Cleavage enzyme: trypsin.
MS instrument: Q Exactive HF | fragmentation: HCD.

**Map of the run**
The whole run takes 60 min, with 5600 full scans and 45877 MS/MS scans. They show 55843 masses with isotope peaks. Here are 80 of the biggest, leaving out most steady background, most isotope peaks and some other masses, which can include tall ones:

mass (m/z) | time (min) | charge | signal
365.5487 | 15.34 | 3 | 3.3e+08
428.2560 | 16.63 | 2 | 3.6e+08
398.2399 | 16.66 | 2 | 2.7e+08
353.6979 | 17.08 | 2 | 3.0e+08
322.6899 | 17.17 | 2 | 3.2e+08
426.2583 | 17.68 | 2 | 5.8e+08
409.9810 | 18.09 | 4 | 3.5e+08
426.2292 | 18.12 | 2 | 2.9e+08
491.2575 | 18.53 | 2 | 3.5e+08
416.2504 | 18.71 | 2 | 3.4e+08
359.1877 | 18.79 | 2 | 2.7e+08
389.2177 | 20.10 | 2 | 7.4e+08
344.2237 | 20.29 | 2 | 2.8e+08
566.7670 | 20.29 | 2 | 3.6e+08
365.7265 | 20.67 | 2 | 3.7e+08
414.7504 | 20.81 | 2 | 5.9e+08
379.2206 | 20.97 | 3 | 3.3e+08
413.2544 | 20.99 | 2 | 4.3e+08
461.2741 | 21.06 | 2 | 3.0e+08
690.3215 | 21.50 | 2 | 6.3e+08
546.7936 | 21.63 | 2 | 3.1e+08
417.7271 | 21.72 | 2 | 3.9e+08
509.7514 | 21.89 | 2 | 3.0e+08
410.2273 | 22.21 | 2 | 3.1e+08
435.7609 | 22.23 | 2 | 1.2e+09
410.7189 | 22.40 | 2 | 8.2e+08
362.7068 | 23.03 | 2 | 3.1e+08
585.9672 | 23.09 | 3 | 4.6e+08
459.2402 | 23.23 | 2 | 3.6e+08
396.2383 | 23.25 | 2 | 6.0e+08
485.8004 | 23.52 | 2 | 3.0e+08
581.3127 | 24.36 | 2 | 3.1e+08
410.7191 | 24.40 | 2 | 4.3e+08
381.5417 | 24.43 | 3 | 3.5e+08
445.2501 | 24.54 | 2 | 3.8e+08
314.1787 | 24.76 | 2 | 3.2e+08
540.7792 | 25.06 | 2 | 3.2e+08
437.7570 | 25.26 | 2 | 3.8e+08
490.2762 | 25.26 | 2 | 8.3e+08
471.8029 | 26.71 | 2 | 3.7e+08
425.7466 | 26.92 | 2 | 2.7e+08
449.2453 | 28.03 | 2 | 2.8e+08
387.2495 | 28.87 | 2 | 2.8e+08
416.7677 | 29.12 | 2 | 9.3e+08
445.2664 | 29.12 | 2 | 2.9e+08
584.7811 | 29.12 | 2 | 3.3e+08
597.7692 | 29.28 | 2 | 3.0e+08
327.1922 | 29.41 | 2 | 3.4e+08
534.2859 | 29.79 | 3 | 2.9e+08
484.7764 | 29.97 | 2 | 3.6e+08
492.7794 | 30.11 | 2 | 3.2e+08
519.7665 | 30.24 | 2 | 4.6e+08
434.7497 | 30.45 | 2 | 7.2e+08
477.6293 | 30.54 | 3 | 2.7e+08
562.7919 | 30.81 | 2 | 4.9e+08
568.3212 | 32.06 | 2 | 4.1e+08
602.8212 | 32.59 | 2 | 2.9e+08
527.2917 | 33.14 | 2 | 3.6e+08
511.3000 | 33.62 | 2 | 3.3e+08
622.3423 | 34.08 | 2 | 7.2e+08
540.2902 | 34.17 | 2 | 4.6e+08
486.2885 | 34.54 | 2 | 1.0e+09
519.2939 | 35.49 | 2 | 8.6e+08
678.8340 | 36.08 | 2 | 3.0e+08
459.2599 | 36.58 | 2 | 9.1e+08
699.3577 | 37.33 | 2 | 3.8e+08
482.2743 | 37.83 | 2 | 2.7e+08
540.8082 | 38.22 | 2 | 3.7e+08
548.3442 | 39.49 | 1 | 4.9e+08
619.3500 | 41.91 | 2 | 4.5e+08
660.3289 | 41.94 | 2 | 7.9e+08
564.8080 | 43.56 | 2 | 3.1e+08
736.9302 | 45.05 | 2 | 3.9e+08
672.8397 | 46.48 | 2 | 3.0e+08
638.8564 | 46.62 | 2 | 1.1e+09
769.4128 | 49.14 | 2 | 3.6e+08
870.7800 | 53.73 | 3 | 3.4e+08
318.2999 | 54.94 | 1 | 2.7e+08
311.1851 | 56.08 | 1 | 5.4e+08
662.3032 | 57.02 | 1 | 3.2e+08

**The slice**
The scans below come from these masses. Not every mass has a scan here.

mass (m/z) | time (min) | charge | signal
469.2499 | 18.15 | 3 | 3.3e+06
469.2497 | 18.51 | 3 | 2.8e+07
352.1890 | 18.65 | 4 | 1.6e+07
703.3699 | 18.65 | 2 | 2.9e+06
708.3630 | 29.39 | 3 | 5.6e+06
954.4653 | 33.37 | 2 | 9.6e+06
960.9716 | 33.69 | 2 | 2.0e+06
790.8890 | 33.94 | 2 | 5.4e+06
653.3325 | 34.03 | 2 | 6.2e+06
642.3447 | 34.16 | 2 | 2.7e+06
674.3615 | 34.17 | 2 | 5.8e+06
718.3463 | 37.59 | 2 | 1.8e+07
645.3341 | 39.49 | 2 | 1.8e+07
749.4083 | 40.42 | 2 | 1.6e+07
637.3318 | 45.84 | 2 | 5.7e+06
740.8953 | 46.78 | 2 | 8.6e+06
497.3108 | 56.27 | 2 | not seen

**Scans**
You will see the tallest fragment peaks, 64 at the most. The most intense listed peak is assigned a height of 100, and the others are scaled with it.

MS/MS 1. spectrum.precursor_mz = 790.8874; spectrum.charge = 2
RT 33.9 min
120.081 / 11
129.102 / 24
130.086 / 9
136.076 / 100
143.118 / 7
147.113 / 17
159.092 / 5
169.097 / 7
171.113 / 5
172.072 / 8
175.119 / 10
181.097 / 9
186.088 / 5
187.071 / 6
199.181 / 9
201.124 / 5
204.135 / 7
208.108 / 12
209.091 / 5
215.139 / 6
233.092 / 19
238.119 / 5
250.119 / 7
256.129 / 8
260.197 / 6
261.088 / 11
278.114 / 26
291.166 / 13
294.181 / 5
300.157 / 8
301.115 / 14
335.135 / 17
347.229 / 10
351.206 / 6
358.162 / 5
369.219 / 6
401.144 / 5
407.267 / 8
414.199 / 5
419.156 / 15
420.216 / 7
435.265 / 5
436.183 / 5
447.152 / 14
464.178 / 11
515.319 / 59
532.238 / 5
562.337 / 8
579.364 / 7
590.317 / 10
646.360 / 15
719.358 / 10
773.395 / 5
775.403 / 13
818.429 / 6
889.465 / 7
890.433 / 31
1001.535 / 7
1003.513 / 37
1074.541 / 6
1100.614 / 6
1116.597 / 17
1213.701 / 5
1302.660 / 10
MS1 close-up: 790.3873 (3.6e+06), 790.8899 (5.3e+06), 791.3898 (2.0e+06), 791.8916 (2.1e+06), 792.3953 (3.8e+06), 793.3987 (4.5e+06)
Interpreted peaks: 147.113 is y1; 260.197 is y2; 347.229 is y3; 515.319 is y5; 646.360 is y6; 775.403 is y7; 890.433 is y8; 1003.513 is y9; 1116.597 is y10; 1302.660 is y12; 278.114 is b2; 335.135 is b3; 464.178 is b4; 129.102 is y1-H2O; 130.086 is y1-NH3; 261.088 is b2-NH3; 447.152 is b4-NH3; 250.119 is a2; 436.183 is a4; 169.097 is PA internal; 172.072 is NG internal; 187.071 is GE internal; 201.124 is SL internal; 238.119 is PAS-H2O internal; 256.129 is PAS internal; 300.157 is GEI internal; 301.115 is NGE internal; 358.162 is LDE internal; 414.199 is NGEI internal; 136.076 is immonium Y
Peptide call: YNGEILDEMPASLK via the M+1 peak - confident, 99%

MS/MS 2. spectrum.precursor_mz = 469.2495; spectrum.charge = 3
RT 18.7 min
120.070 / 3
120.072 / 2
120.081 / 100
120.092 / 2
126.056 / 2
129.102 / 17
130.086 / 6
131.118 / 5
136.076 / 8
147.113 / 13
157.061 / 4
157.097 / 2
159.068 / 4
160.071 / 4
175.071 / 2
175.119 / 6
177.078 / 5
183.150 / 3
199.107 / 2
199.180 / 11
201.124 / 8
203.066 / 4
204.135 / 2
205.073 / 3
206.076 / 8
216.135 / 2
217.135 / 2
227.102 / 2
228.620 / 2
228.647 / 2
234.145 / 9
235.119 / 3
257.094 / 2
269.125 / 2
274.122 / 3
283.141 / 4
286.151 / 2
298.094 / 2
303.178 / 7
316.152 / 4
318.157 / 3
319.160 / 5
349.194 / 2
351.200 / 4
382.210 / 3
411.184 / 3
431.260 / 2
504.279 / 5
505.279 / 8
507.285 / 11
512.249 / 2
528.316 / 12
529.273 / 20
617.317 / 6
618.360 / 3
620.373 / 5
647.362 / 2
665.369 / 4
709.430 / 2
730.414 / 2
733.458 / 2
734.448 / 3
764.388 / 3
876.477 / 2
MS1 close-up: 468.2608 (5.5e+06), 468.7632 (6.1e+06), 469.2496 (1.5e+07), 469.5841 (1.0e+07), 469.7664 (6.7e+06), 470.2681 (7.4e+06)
Interpreted peaks: 175.119 is y1; 303.178 is y2; 529.273 is y4; 876.477 is y7; 764.388 is b6; 286.151 is y2-NH3; 512.249 is y4-NH3; 217.135 is a2; 617.317 is PERPH internal; 120.081 is immonium F
Peptide call: FPERPHLPEQR - fairly confident, 95%

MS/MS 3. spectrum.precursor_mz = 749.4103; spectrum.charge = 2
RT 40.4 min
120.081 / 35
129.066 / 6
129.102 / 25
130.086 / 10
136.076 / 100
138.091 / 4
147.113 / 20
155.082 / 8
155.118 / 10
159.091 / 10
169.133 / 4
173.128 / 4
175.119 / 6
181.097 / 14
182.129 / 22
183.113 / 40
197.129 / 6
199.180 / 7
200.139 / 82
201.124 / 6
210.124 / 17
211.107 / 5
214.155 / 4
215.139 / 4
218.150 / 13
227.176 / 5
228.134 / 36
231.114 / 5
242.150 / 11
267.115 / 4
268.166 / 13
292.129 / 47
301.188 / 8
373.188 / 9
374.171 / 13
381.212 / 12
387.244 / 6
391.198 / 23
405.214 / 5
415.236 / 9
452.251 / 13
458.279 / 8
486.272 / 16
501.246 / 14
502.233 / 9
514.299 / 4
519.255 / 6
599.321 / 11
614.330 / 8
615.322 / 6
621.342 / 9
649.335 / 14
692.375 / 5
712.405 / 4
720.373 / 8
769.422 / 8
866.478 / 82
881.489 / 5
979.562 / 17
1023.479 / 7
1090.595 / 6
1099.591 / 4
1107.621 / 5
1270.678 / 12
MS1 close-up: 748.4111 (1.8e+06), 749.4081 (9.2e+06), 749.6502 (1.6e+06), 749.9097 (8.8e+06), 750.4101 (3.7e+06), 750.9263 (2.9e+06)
Interpreted peaks: 147.113 is y1; 218.150 is y2; 381.212 is y3; 452.251 is y4; 599.321 is y5; 712.405 is y6; 769.422 is y7; 866.478 is y8; 979.562 is y9; 1107.621 is y10; 1270.678 is y11; 228.134 is b2; 391.198 is b3; 519.255 is b4; 129.102 is y1-H2O; 130.086 is y1-NH3; 201.124 is y2-NH3; 1090.595 is y10-NH3; 210.124 is b2-H2O; 211.107 is b2-NH3; 373.188 is b3-H2O; 374.171 is b3-NH3; 501.246 is b4-H2O; 502.233 is b4-NH3; 614.330 is b5-H2O; 881.489 is b8-H2O; 1099.591 is b10-H2O; 200.139 is a2; 155.082 is PG internal; 214.155 is QL-CO internal; 242.150 is QL internal; 268.166 is LPG internal; 292.129 is YQ internal; 405.214 is YQL internal; 415.236 is PGLF internal; 486.272 is PGLFA internal; 649.335 is PGLFAY internal; 120.081 is immonium F; 136.076 is immonium Y
Peptide call: QVYQLPGLFAYAK - confident, 99%

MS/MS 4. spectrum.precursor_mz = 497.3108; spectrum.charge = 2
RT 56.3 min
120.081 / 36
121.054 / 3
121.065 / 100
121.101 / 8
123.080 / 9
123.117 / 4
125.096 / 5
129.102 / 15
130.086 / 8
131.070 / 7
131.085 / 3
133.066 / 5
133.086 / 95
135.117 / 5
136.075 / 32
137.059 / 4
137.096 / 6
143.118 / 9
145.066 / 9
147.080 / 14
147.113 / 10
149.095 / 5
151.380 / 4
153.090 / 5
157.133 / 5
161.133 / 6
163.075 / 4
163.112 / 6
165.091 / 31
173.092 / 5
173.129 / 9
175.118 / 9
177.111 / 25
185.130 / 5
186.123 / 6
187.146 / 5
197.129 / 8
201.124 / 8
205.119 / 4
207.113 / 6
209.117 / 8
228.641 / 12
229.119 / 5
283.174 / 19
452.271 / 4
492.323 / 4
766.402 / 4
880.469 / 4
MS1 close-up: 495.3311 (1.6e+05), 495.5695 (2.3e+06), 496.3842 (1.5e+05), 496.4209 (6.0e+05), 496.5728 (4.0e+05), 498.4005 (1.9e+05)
Interpreted peaks: -
Peptide call: no reliable match

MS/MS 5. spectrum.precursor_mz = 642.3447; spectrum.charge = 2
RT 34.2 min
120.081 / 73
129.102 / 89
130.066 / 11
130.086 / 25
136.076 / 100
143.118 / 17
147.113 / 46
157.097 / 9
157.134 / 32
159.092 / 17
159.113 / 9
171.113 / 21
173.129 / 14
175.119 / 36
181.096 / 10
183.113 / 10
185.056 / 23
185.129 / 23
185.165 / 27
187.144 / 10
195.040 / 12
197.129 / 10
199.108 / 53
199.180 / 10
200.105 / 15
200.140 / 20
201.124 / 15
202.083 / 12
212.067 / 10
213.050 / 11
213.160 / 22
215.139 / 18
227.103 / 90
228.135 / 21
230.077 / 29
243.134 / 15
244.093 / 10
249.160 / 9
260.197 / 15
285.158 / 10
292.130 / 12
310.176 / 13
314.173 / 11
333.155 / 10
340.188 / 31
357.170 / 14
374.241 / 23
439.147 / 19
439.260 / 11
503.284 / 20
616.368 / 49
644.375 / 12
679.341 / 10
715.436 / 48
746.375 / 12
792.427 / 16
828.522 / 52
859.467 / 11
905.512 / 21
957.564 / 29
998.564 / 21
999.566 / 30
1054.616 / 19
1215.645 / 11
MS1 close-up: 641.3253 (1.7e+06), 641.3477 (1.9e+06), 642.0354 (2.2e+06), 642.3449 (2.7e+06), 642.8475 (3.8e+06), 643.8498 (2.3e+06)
Interpreted peaks: 147.113 is y1; 260.197 is y2; 374.241 is y3; 503.284 is y4; 616.368 is y5; 715.436 is y6; 828.522 is y7; 957.564 is y8; 1054.616 is y9; 230.077 is b2; 129.102 is y1-H2O; 130.086 is y1-NH3; 212.067 is b2-H2O; 213.050 is b2-NH3; 439.147 is b4-NH3; 202.083 is a2; 340.188 is PEL internal
Peptide call: DNPELVLENLK - confident, 99%

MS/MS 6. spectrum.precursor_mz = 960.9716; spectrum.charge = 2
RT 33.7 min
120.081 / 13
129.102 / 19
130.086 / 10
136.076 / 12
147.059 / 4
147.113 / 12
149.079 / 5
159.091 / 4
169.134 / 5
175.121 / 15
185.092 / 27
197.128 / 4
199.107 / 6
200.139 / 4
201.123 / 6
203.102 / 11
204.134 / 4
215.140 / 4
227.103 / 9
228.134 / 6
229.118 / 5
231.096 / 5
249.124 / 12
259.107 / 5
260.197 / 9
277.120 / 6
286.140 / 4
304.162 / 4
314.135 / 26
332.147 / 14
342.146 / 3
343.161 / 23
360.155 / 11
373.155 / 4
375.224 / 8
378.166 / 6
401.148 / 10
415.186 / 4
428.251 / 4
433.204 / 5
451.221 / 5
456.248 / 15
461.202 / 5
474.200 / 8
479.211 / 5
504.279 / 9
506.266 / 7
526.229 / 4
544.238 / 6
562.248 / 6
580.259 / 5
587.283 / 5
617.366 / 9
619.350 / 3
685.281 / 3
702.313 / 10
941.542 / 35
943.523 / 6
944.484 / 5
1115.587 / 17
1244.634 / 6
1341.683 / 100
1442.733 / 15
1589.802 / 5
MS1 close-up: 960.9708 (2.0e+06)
Interpreted peaks: 175.121 is y1; 304.162 is y2; 504.279 is y4; 617.366 is y5; 941.542 is y8; 1115.587 is y9; 1244.634 is y10; 1341.683 is y11; 1442.733 is y12; 1589.802 is y13; 203.102 is b2; 332.147 is b3; 479.211 is b4; 580.259 is b5; 185.092 is b2-H2O; 314.135 is b3-H2O; 461.202 is b4-H2O; 562.248 is b5-H2O; 451.221 is a4; 197.128 is LT-H2O internal; 199.107 is TP internal; 200.139 is NI-CO internal; 201.123 is TV internal; 215.140 is LT internal; 227.103 is PE internal; 228.134 is NI internal; 229.118 is VE internal; 231.096 is TE internal; 249.124 is FT internal; 259.107 is EF-H2O internal; 277.120 is EF internal; 360.155 is TEF-H2O internal; 378.166 is TEF internal; 401.148 is PEC[Propionamide] internal; 120.081 is immonium F
Peptide call: TTEFTPEC[Propionamide]PNILTVER - fairly confident, 90%

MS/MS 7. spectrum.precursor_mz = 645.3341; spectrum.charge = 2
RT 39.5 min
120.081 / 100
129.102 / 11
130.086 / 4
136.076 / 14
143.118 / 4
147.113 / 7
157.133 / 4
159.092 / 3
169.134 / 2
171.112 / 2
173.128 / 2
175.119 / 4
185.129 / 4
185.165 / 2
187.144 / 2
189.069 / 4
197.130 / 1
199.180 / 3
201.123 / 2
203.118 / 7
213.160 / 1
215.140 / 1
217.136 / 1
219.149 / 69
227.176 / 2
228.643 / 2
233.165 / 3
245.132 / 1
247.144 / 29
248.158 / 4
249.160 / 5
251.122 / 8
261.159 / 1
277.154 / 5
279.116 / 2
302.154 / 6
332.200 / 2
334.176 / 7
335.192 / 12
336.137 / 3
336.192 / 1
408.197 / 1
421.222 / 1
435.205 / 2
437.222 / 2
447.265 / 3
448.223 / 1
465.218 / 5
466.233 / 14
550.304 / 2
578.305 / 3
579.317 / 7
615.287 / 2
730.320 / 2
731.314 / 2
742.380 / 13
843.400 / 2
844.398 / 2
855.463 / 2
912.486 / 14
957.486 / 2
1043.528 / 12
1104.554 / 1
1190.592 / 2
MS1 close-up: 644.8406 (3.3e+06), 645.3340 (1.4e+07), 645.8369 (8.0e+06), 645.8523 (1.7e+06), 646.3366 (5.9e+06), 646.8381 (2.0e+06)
Interpreted peaks: 147.113 is y1; 248.158 is y2; 335.192 is y3; 466.233 is y4; 579.317 is y5; 742.380 is y6; 855.463 is y7; 912.486 is y8; 1043.528 is y9; 1190.592 is y10; 247.144 is b2; 435.205 is b4; 129.102 is y1-H2O; 130.086 is y1-NH3; 448.223 is y4-H2O; 219.149 is a2; 143.118 is GI-CO internal; 171.112 is GI internal; 189.069 is MG internal; 217.136 is IM-CO internal; 245.132 is IM internal; 249.160 is IY-CO internal; 251.122 is FM-CO internal; 277.154 is IY internal; 279.116 is FM internal; 302.154 is MGI internal; 334.176 is GIY internal; 336.137 is FMG internal; 408.197 is YIM internal; 465.218 is MGIY internal; 120.081 is immonium F; 136.076 is immonium Y
Peptide call: VFMGIYIMSTK - confident, 99%

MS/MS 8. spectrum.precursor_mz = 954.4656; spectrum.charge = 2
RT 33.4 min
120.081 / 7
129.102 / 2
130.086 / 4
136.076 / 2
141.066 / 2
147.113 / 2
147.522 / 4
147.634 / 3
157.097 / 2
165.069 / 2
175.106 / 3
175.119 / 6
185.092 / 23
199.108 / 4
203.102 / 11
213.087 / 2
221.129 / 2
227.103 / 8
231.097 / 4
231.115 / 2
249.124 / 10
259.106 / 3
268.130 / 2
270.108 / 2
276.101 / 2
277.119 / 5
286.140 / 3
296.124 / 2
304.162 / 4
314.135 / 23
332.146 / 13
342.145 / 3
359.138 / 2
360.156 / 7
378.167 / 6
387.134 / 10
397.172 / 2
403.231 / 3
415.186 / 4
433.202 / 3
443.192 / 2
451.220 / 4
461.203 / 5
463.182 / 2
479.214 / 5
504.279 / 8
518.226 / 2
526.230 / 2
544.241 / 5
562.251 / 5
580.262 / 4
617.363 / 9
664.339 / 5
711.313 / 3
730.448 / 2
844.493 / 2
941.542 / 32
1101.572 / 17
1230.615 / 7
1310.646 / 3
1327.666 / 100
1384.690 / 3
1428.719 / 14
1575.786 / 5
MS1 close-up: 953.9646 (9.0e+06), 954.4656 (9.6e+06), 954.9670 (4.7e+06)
Interpreted peaks: 175.119 is y1; 304.162 is y2; 403.231 is y3; 504.279 is y4; 617.363 is y5; 730.448 is y6; 844.493 is y7; 941.542 is y8; 1101.572 is y9; 1230.615 is y10; 1327.666 is y11; 664.339 is y11 2+; 1428.719 is y12; 1575.786 is y13; 203.102 is b2; 332.146 is b3; 479.214 is b4; 580.262 is b5; 1310.646 is y11-NH3; 185.092 is b2-H2O; 314.135 is b3-H2O; 461.203 is b4-H2O; 562.251 is b5-H2O; 175.106 is a2; 451.220 is a4; 199.108 is TP internal; 213.087 is TE-H2O internal; 221.129 is FT-CO internal; 227.103 is PE internal; 231.097 is TE internal; 231.115 is FT-H2O internal; 249.124 is FT internal; 259.106 is EF-H2O internal; 277.119 is EF internal; 360.156 is TEF-H2O internal; 378.167 is TEF internal; 387.134 is PEC[Carbamidomethyl] internal; 711.313 is PEC[Carbamidomethyl]PNI internal; 120.081 is immonium F
Peptide call: TTEFTPEC[Carbamidomethyl]PNILTVER via the M+1 peak - confident, 99%

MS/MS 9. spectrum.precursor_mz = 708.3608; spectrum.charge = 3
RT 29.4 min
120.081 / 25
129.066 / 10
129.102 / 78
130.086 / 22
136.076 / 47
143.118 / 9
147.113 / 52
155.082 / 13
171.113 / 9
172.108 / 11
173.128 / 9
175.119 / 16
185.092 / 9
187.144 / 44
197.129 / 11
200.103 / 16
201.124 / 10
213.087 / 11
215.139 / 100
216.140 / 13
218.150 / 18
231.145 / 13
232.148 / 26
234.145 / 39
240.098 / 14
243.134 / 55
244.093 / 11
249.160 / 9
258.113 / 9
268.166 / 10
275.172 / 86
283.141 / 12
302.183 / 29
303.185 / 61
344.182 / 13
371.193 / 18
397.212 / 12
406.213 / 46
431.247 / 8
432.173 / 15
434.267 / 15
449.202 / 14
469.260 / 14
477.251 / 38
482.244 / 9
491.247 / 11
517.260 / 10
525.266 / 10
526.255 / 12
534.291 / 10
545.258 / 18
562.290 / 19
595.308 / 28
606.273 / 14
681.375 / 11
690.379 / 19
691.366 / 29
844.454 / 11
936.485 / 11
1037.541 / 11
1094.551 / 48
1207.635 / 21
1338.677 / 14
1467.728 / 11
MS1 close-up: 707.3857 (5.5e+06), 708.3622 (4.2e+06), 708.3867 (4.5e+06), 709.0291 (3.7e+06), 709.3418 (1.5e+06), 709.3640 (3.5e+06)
Interpreted peaks: 147.113 is y1; 234.145 is y2; 936.485 is y8; 1094.551 is y10; 1207.635 is y11; 1338.677 is y12; 1467.728 is y13; 243.134 is b2; 371.193 is b3; 129.102 is y1-H2O; 130.086 is y1-NH3; 525.266 is b5-H2O; 526.255 is b5-NH3; 215.139 is a2; 344.182 is TLE internal
Peptide call: LEQATLEMLGTC[Carbamidomethyl]DKVTVSK - tentative, 50% or LEQATIEMLGTC[Carbamidomethyl]DKVTVSK - tentative, 50%
These differ only by I and L, which have the same mass.

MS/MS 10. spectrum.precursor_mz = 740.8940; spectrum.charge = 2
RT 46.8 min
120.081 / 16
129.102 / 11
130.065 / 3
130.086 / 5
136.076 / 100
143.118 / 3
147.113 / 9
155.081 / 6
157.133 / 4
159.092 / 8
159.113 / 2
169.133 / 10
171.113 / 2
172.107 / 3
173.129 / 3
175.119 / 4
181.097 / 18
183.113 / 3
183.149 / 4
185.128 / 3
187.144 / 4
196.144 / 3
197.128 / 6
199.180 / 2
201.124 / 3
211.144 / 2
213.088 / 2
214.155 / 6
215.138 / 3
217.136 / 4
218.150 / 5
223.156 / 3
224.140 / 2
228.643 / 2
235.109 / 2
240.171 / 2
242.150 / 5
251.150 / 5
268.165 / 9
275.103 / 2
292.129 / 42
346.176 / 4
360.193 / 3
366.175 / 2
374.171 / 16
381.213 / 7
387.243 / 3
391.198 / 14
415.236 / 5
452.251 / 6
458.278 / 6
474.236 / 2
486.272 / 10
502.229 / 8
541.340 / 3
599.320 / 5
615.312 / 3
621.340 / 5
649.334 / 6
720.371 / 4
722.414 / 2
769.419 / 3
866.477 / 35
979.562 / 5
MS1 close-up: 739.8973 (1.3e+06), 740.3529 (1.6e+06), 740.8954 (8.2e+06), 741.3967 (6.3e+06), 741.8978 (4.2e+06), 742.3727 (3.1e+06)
Against scan 3, this peptide measures about 17.03 Da lighter. Shared peaks include that scan's y1, y2, y3, y4, y5, y7, y8 and y9. Shifted by that mass: scan 3's b3 to 374.171, b4 to 502.229.
Interpreted peaks: 147.113 is y1; 218.150 is y2; 381.213 is y3; 452.251 is y4; 599.320 is y5; 769.419 is y7; 866.477 is y8; 979.562 is y9; 374.171 is b3; 502.229 is b4; 615.312 is b5; 129.102 is y1-H2O; 130.086 is y1-NH3; 201.124 is y2-NH3; 183.113 is a2; 346.176 is a3; 474.236 is a4; 143.118 is GL-CO internal; 155.081 is PG internal; 171.113 is GL internal; 183.149 is LP-CO internal; 211.144 is LP internal; 214.155 is QL-CO internal; 235.109 is AY internal; 242.150 is QL internal; 268.165 is LPG internal; 292.129 is YQ internal; 391.198 is VYQ internal; 415.236 is PGLF internal; 486.272 is PGLFA internal; 649.334 is PGLFAY internal; 120.081 is immonium F; 136.076 is immonium Y
Peptide call: [Gln->pyro-Glu]-QVYQLPGLFAYAK - confident, 99%

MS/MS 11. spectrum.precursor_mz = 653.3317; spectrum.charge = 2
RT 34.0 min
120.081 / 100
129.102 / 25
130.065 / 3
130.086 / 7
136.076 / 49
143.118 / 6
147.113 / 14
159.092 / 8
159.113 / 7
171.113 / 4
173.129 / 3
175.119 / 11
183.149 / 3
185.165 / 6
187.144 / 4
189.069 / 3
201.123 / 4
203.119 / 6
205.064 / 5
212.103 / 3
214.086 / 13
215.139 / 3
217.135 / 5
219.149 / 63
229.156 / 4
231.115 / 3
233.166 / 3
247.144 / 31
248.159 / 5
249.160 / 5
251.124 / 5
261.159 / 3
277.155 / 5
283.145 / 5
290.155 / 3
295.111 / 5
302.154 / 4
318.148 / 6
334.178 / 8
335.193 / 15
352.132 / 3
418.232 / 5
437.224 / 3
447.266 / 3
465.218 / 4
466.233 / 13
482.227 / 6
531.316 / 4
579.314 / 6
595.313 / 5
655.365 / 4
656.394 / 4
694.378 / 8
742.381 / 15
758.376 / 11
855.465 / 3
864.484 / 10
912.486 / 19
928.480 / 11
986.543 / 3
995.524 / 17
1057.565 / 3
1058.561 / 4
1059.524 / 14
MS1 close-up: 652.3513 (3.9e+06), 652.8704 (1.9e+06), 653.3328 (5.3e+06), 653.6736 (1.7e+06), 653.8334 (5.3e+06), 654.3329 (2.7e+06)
Compared with scan 7, this peptide measures about 16.00 Da heavier. The peaks in common include scan 7's y1, y2, y3, y4, y5, y6, y7 and y8. Shifted by that mass: that scan's y9 to 1059.524.
Interpreted peaks: 147.113 is y1; 248.159 is y2; 335.193 is y3; 466.233 is y4; 579.314 is y5; 742.381 is y6; 855.465 is y7; 912.486 is y8; 1059.524 is y9; 247.144 is b2; 129.102 is y1-H2O; 130.086 is y1-NH3; 995.524 is y9-CH4SO; 219.149 is a2; 143.118 is GI-CO internal; 171.113 is GI internal; 205.064 is M[Oxidation]G internal; 249.160 is IY-CO internal; 277.155 is IY internal; 295.111 is FM[Oxidation] internal; 318.148 is M[Oxidation]GI internal; 334.178 is GIY internal; 352.132 is FM[Oxidation]G internal; 465.218 is FM[Oxidation]GI internal; 120.081 is immonium F; 136.076 is immonium Y
Peptide call: VFM[Oxidation]GIYIMSTK - confident, 99%

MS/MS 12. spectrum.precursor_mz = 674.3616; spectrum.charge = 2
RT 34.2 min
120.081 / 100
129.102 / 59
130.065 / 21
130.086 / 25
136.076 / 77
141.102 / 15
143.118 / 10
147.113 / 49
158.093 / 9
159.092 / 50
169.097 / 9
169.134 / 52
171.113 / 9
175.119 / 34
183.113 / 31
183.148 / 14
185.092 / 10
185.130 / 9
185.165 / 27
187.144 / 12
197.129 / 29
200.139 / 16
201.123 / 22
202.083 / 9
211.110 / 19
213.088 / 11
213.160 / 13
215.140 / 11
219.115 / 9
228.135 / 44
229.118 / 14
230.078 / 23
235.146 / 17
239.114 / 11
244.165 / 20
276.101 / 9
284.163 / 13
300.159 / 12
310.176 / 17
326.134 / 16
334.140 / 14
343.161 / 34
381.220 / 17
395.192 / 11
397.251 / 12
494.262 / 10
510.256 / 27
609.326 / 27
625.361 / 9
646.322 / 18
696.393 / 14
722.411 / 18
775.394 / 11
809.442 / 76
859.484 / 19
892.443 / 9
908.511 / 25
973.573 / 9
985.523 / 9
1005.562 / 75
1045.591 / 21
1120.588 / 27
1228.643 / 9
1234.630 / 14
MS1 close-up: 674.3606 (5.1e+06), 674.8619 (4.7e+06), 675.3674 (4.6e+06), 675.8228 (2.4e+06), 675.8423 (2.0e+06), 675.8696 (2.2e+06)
Interpreted peaks: 147.113 is y1; 310.176 is y2; 510.256 is y4; 609.326 is y5; 722.411 is y6; 809.442 is y7; 908.511 is y8; 1005.562 is y9; 1120.588 is y10; 1234.630 is y11; 228.135 is b2; 343.161 is b3; 129.102 is y1-H2O; 130.086 is y1-NH3; 211.110 is b2-NH3; 326.134 is b3-NH3; 200.139 is a2; 169.134 is PV-CO internal; 183.113 is SL-H2O internal; 185.092 is DP-CO internal; 185.165 is LV-CO internal; 197.129 is PV internal; 201.123 is SL internal; 202.083 is ND-CO internal; 213.088 is DP internal; 213.160 is LV internal; 229.118 is VE internal; 230.078 is ND internal; 284.163 is PVS internal; 136.076 is immonium Y
Peptide call: INDPVSLVEAYK - confident, 99%

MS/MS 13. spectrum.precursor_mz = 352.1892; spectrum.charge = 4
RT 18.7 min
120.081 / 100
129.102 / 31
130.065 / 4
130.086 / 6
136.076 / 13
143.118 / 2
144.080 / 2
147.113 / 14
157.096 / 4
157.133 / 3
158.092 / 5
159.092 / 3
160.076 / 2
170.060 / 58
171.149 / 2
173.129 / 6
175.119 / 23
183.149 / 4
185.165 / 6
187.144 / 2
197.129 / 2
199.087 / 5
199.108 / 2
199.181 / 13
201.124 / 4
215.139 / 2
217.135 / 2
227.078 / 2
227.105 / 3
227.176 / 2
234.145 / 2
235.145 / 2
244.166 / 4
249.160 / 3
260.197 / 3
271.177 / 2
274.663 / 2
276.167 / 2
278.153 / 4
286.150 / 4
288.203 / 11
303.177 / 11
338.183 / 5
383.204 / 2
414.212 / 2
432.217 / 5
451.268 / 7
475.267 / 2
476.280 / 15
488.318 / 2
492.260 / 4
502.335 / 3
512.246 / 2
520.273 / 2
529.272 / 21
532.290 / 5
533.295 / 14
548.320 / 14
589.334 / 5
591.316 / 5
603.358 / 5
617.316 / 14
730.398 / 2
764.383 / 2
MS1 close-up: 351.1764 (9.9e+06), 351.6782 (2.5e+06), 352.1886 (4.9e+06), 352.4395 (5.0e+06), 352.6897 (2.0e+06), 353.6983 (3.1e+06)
The same neutral mass as scan 2, at another charge and at about the same time. Recurring here: scan 2's b6, y1, y2 and y4.
Interpreted peaks: 175.119 is y1; 303.177 is y2; 432.217 is y3; 529.272 is y4; 764.383 is b6; 158.092 is y1-NH3; 286.150 is y2-NH3; 414.212 is y3-H2O; 512.246 is y4-NH3; 217.135 is a2; 383.204 is PER internal; 617.316 is PERPH internal; 730.398 is PERPHL internal; 120.081 is immonium F
Peptide call: FPERPHLPEQR - confident, 99%

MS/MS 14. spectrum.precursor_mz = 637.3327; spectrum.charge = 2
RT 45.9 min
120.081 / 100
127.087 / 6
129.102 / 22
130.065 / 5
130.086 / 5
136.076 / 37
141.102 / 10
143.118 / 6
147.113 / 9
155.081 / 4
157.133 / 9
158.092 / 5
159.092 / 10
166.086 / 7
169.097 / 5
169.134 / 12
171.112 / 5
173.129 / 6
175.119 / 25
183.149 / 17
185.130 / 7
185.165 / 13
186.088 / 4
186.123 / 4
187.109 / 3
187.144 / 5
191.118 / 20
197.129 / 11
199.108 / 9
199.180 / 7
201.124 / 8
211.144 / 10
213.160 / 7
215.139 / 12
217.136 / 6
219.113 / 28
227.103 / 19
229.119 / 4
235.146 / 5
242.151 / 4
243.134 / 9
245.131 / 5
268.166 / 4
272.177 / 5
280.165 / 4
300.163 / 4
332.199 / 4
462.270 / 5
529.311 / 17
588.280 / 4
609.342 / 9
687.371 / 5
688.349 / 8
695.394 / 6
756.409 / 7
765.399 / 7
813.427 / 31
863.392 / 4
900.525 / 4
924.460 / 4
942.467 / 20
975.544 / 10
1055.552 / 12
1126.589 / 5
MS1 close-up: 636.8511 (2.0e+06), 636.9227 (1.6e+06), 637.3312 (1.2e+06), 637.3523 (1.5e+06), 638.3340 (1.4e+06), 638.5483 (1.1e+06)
Interpreted peaks: 175.119 is y1; 462.270 is y4; 609.342 is y5; 756.409 is y6; 813.427 is y7; 942.467 is y8; 1055.552 is y9; 1126.589 is y10; 219.113 is b2; 332.199 is b3; 158.092 is y1-NH3; 924.460 is y8-H2O; 191.118 is a2; 157.133 is AL-CO internal; 173.129 is SL-CO internal; 185.130 is AL internal; 201.124 is SL internal; 215.139 is LE-CO internal; 243.134 is LE internal; 120.081 is immonium F
Peptide call: FALEGFFSSLR - confident, 99%

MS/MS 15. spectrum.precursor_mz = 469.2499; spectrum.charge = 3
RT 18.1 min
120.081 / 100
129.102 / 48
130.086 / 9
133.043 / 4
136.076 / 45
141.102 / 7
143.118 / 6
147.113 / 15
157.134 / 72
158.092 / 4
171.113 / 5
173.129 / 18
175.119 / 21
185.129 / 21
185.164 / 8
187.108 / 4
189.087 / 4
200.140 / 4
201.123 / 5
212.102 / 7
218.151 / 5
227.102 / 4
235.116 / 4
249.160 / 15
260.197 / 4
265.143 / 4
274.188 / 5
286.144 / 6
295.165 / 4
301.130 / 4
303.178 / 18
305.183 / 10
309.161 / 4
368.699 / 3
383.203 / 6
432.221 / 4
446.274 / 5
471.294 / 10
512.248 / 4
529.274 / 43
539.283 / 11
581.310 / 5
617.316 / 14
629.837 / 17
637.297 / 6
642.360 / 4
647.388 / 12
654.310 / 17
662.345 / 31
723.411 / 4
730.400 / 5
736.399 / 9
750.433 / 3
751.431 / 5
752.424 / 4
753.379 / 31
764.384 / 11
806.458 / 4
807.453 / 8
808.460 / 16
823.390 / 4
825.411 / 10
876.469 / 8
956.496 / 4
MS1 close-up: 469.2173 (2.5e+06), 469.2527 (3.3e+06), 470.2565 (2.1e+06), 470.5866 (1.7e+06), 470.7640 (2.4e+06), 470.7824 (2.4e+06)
Same neutral mass as scan 13, in a different charge state. The peaks in common include scan 13's b6, y1, y2, y3 and y4.
Interpreted peaks: 175.119 is y1; 303.178 is y2; 432.221 is y3; 529.274 is y4; 265.143 is y4 2+; 642.360 is y5; 876.469 is y7; 581.310 is y9 2+; 629.837 is y10 2+; 764.384 is b6; 158.092 is y1-NH3; 512.248 is y4-NH3; 383.203 is PER internal; 617.316 is PERPH internal; 730.400 is PERPHL internal; 120.081 is immonium F
Peptide call: FPERPHLPEQR - confident, 99%

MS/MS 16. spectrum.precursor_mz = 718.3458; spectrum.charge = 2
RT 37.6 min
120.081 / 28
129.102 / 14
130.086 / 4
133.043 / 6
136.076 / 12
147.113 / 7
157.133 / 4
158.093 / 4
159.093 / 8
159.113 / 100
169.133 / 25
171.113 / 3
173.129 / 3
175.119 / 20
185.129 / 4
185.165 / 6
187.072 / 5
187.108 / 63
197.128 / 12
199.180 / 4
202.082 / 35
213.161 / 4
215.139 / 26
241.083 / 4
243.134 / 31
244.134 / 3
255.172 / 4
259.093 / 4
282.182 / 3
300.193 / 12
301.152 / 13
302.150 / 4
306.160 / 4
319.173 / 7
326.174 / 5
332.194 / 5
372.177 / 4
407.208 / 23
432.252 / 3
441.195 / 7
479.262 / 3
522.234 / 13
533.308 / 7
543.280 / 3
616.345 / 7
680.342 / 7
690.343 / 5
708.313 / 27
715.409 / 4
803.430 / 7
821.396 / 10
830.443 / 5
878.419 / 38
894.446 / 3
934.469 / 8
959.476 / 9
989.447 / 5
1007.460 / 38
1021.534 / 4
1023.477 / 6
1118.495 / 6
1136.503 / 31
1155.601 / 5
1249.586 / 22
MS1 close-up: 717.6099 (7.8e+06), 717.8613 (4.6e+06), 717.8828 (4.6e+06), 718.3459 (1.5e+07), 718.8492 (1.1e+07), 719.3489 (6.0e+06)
Interpreted peaks: 175.119 is y1; 306.160 is y2; 407.208 is y3; 522.234 is y4; 708.313 is y5; 821.396 is y6; 878.419 is y7; 1007.460 is y8; 1136.503 is y9; 1249.586 is y10; 187.108 is b2; 300.193 is b3; 158.093 is y1-NH3; 989.447 is y8-H2O; 1118.495 is y9-H2O; 282.182 is b3-H2O; 159.113 is a2; 171.113 is GL internal; 185.165 is VL-CO internal; 187.072 is EG internal; 213.161 is VL internal; 215.139 is LE-CO internal; 241.083 is EE-H2O internal; 243.134 is LE internal; 259.093 is EE internal; 372.177 is LEE internal; 159.093 is immonium W
Peptide call: SVLEEGLWDTMR - confident, 99%

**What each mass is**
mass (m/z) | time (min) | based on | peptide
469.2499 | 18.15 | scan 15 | FPERPHLPEQR
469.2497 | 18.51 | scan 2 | FPERPHLPEQR
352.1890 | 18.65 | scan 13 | FPERPHLPEQR
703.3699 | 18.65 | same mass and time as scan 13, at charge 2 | FPERPHLPEQR
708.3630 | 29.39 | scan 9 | LEQATLEMLGTC[Carbamidomethyl]DKVTVSK (I or L uncertain)
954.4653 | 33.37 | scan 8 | TTEFTPEC[Carbamidomethyl]PNILTVER via the M+1 peak
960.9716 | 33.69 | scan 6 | TTEFTPEC[Propionamide]PNILTVER
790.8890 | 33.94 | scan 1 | YNGEILDEMPASLK via the M+1 peak
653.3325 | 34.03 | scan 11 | VFM[Oxidation]GIYIMSTK
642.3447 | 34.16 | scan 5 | DNPELVLENLK
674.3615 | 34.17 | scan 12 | INDPVSLVEAYK
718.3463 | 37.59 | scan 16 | SVLEEGLWDTMR
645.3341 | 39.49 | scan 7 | VFMGIYIMSTK
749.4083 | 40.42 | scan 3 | QVYQLPGLFAYAK
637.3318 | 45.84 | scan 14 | FALEGFFSSLR
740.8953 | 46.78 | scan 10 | [Gln->pyro-Glu]-QVYQLPGLFAYAK
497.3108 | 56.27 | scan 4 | unknown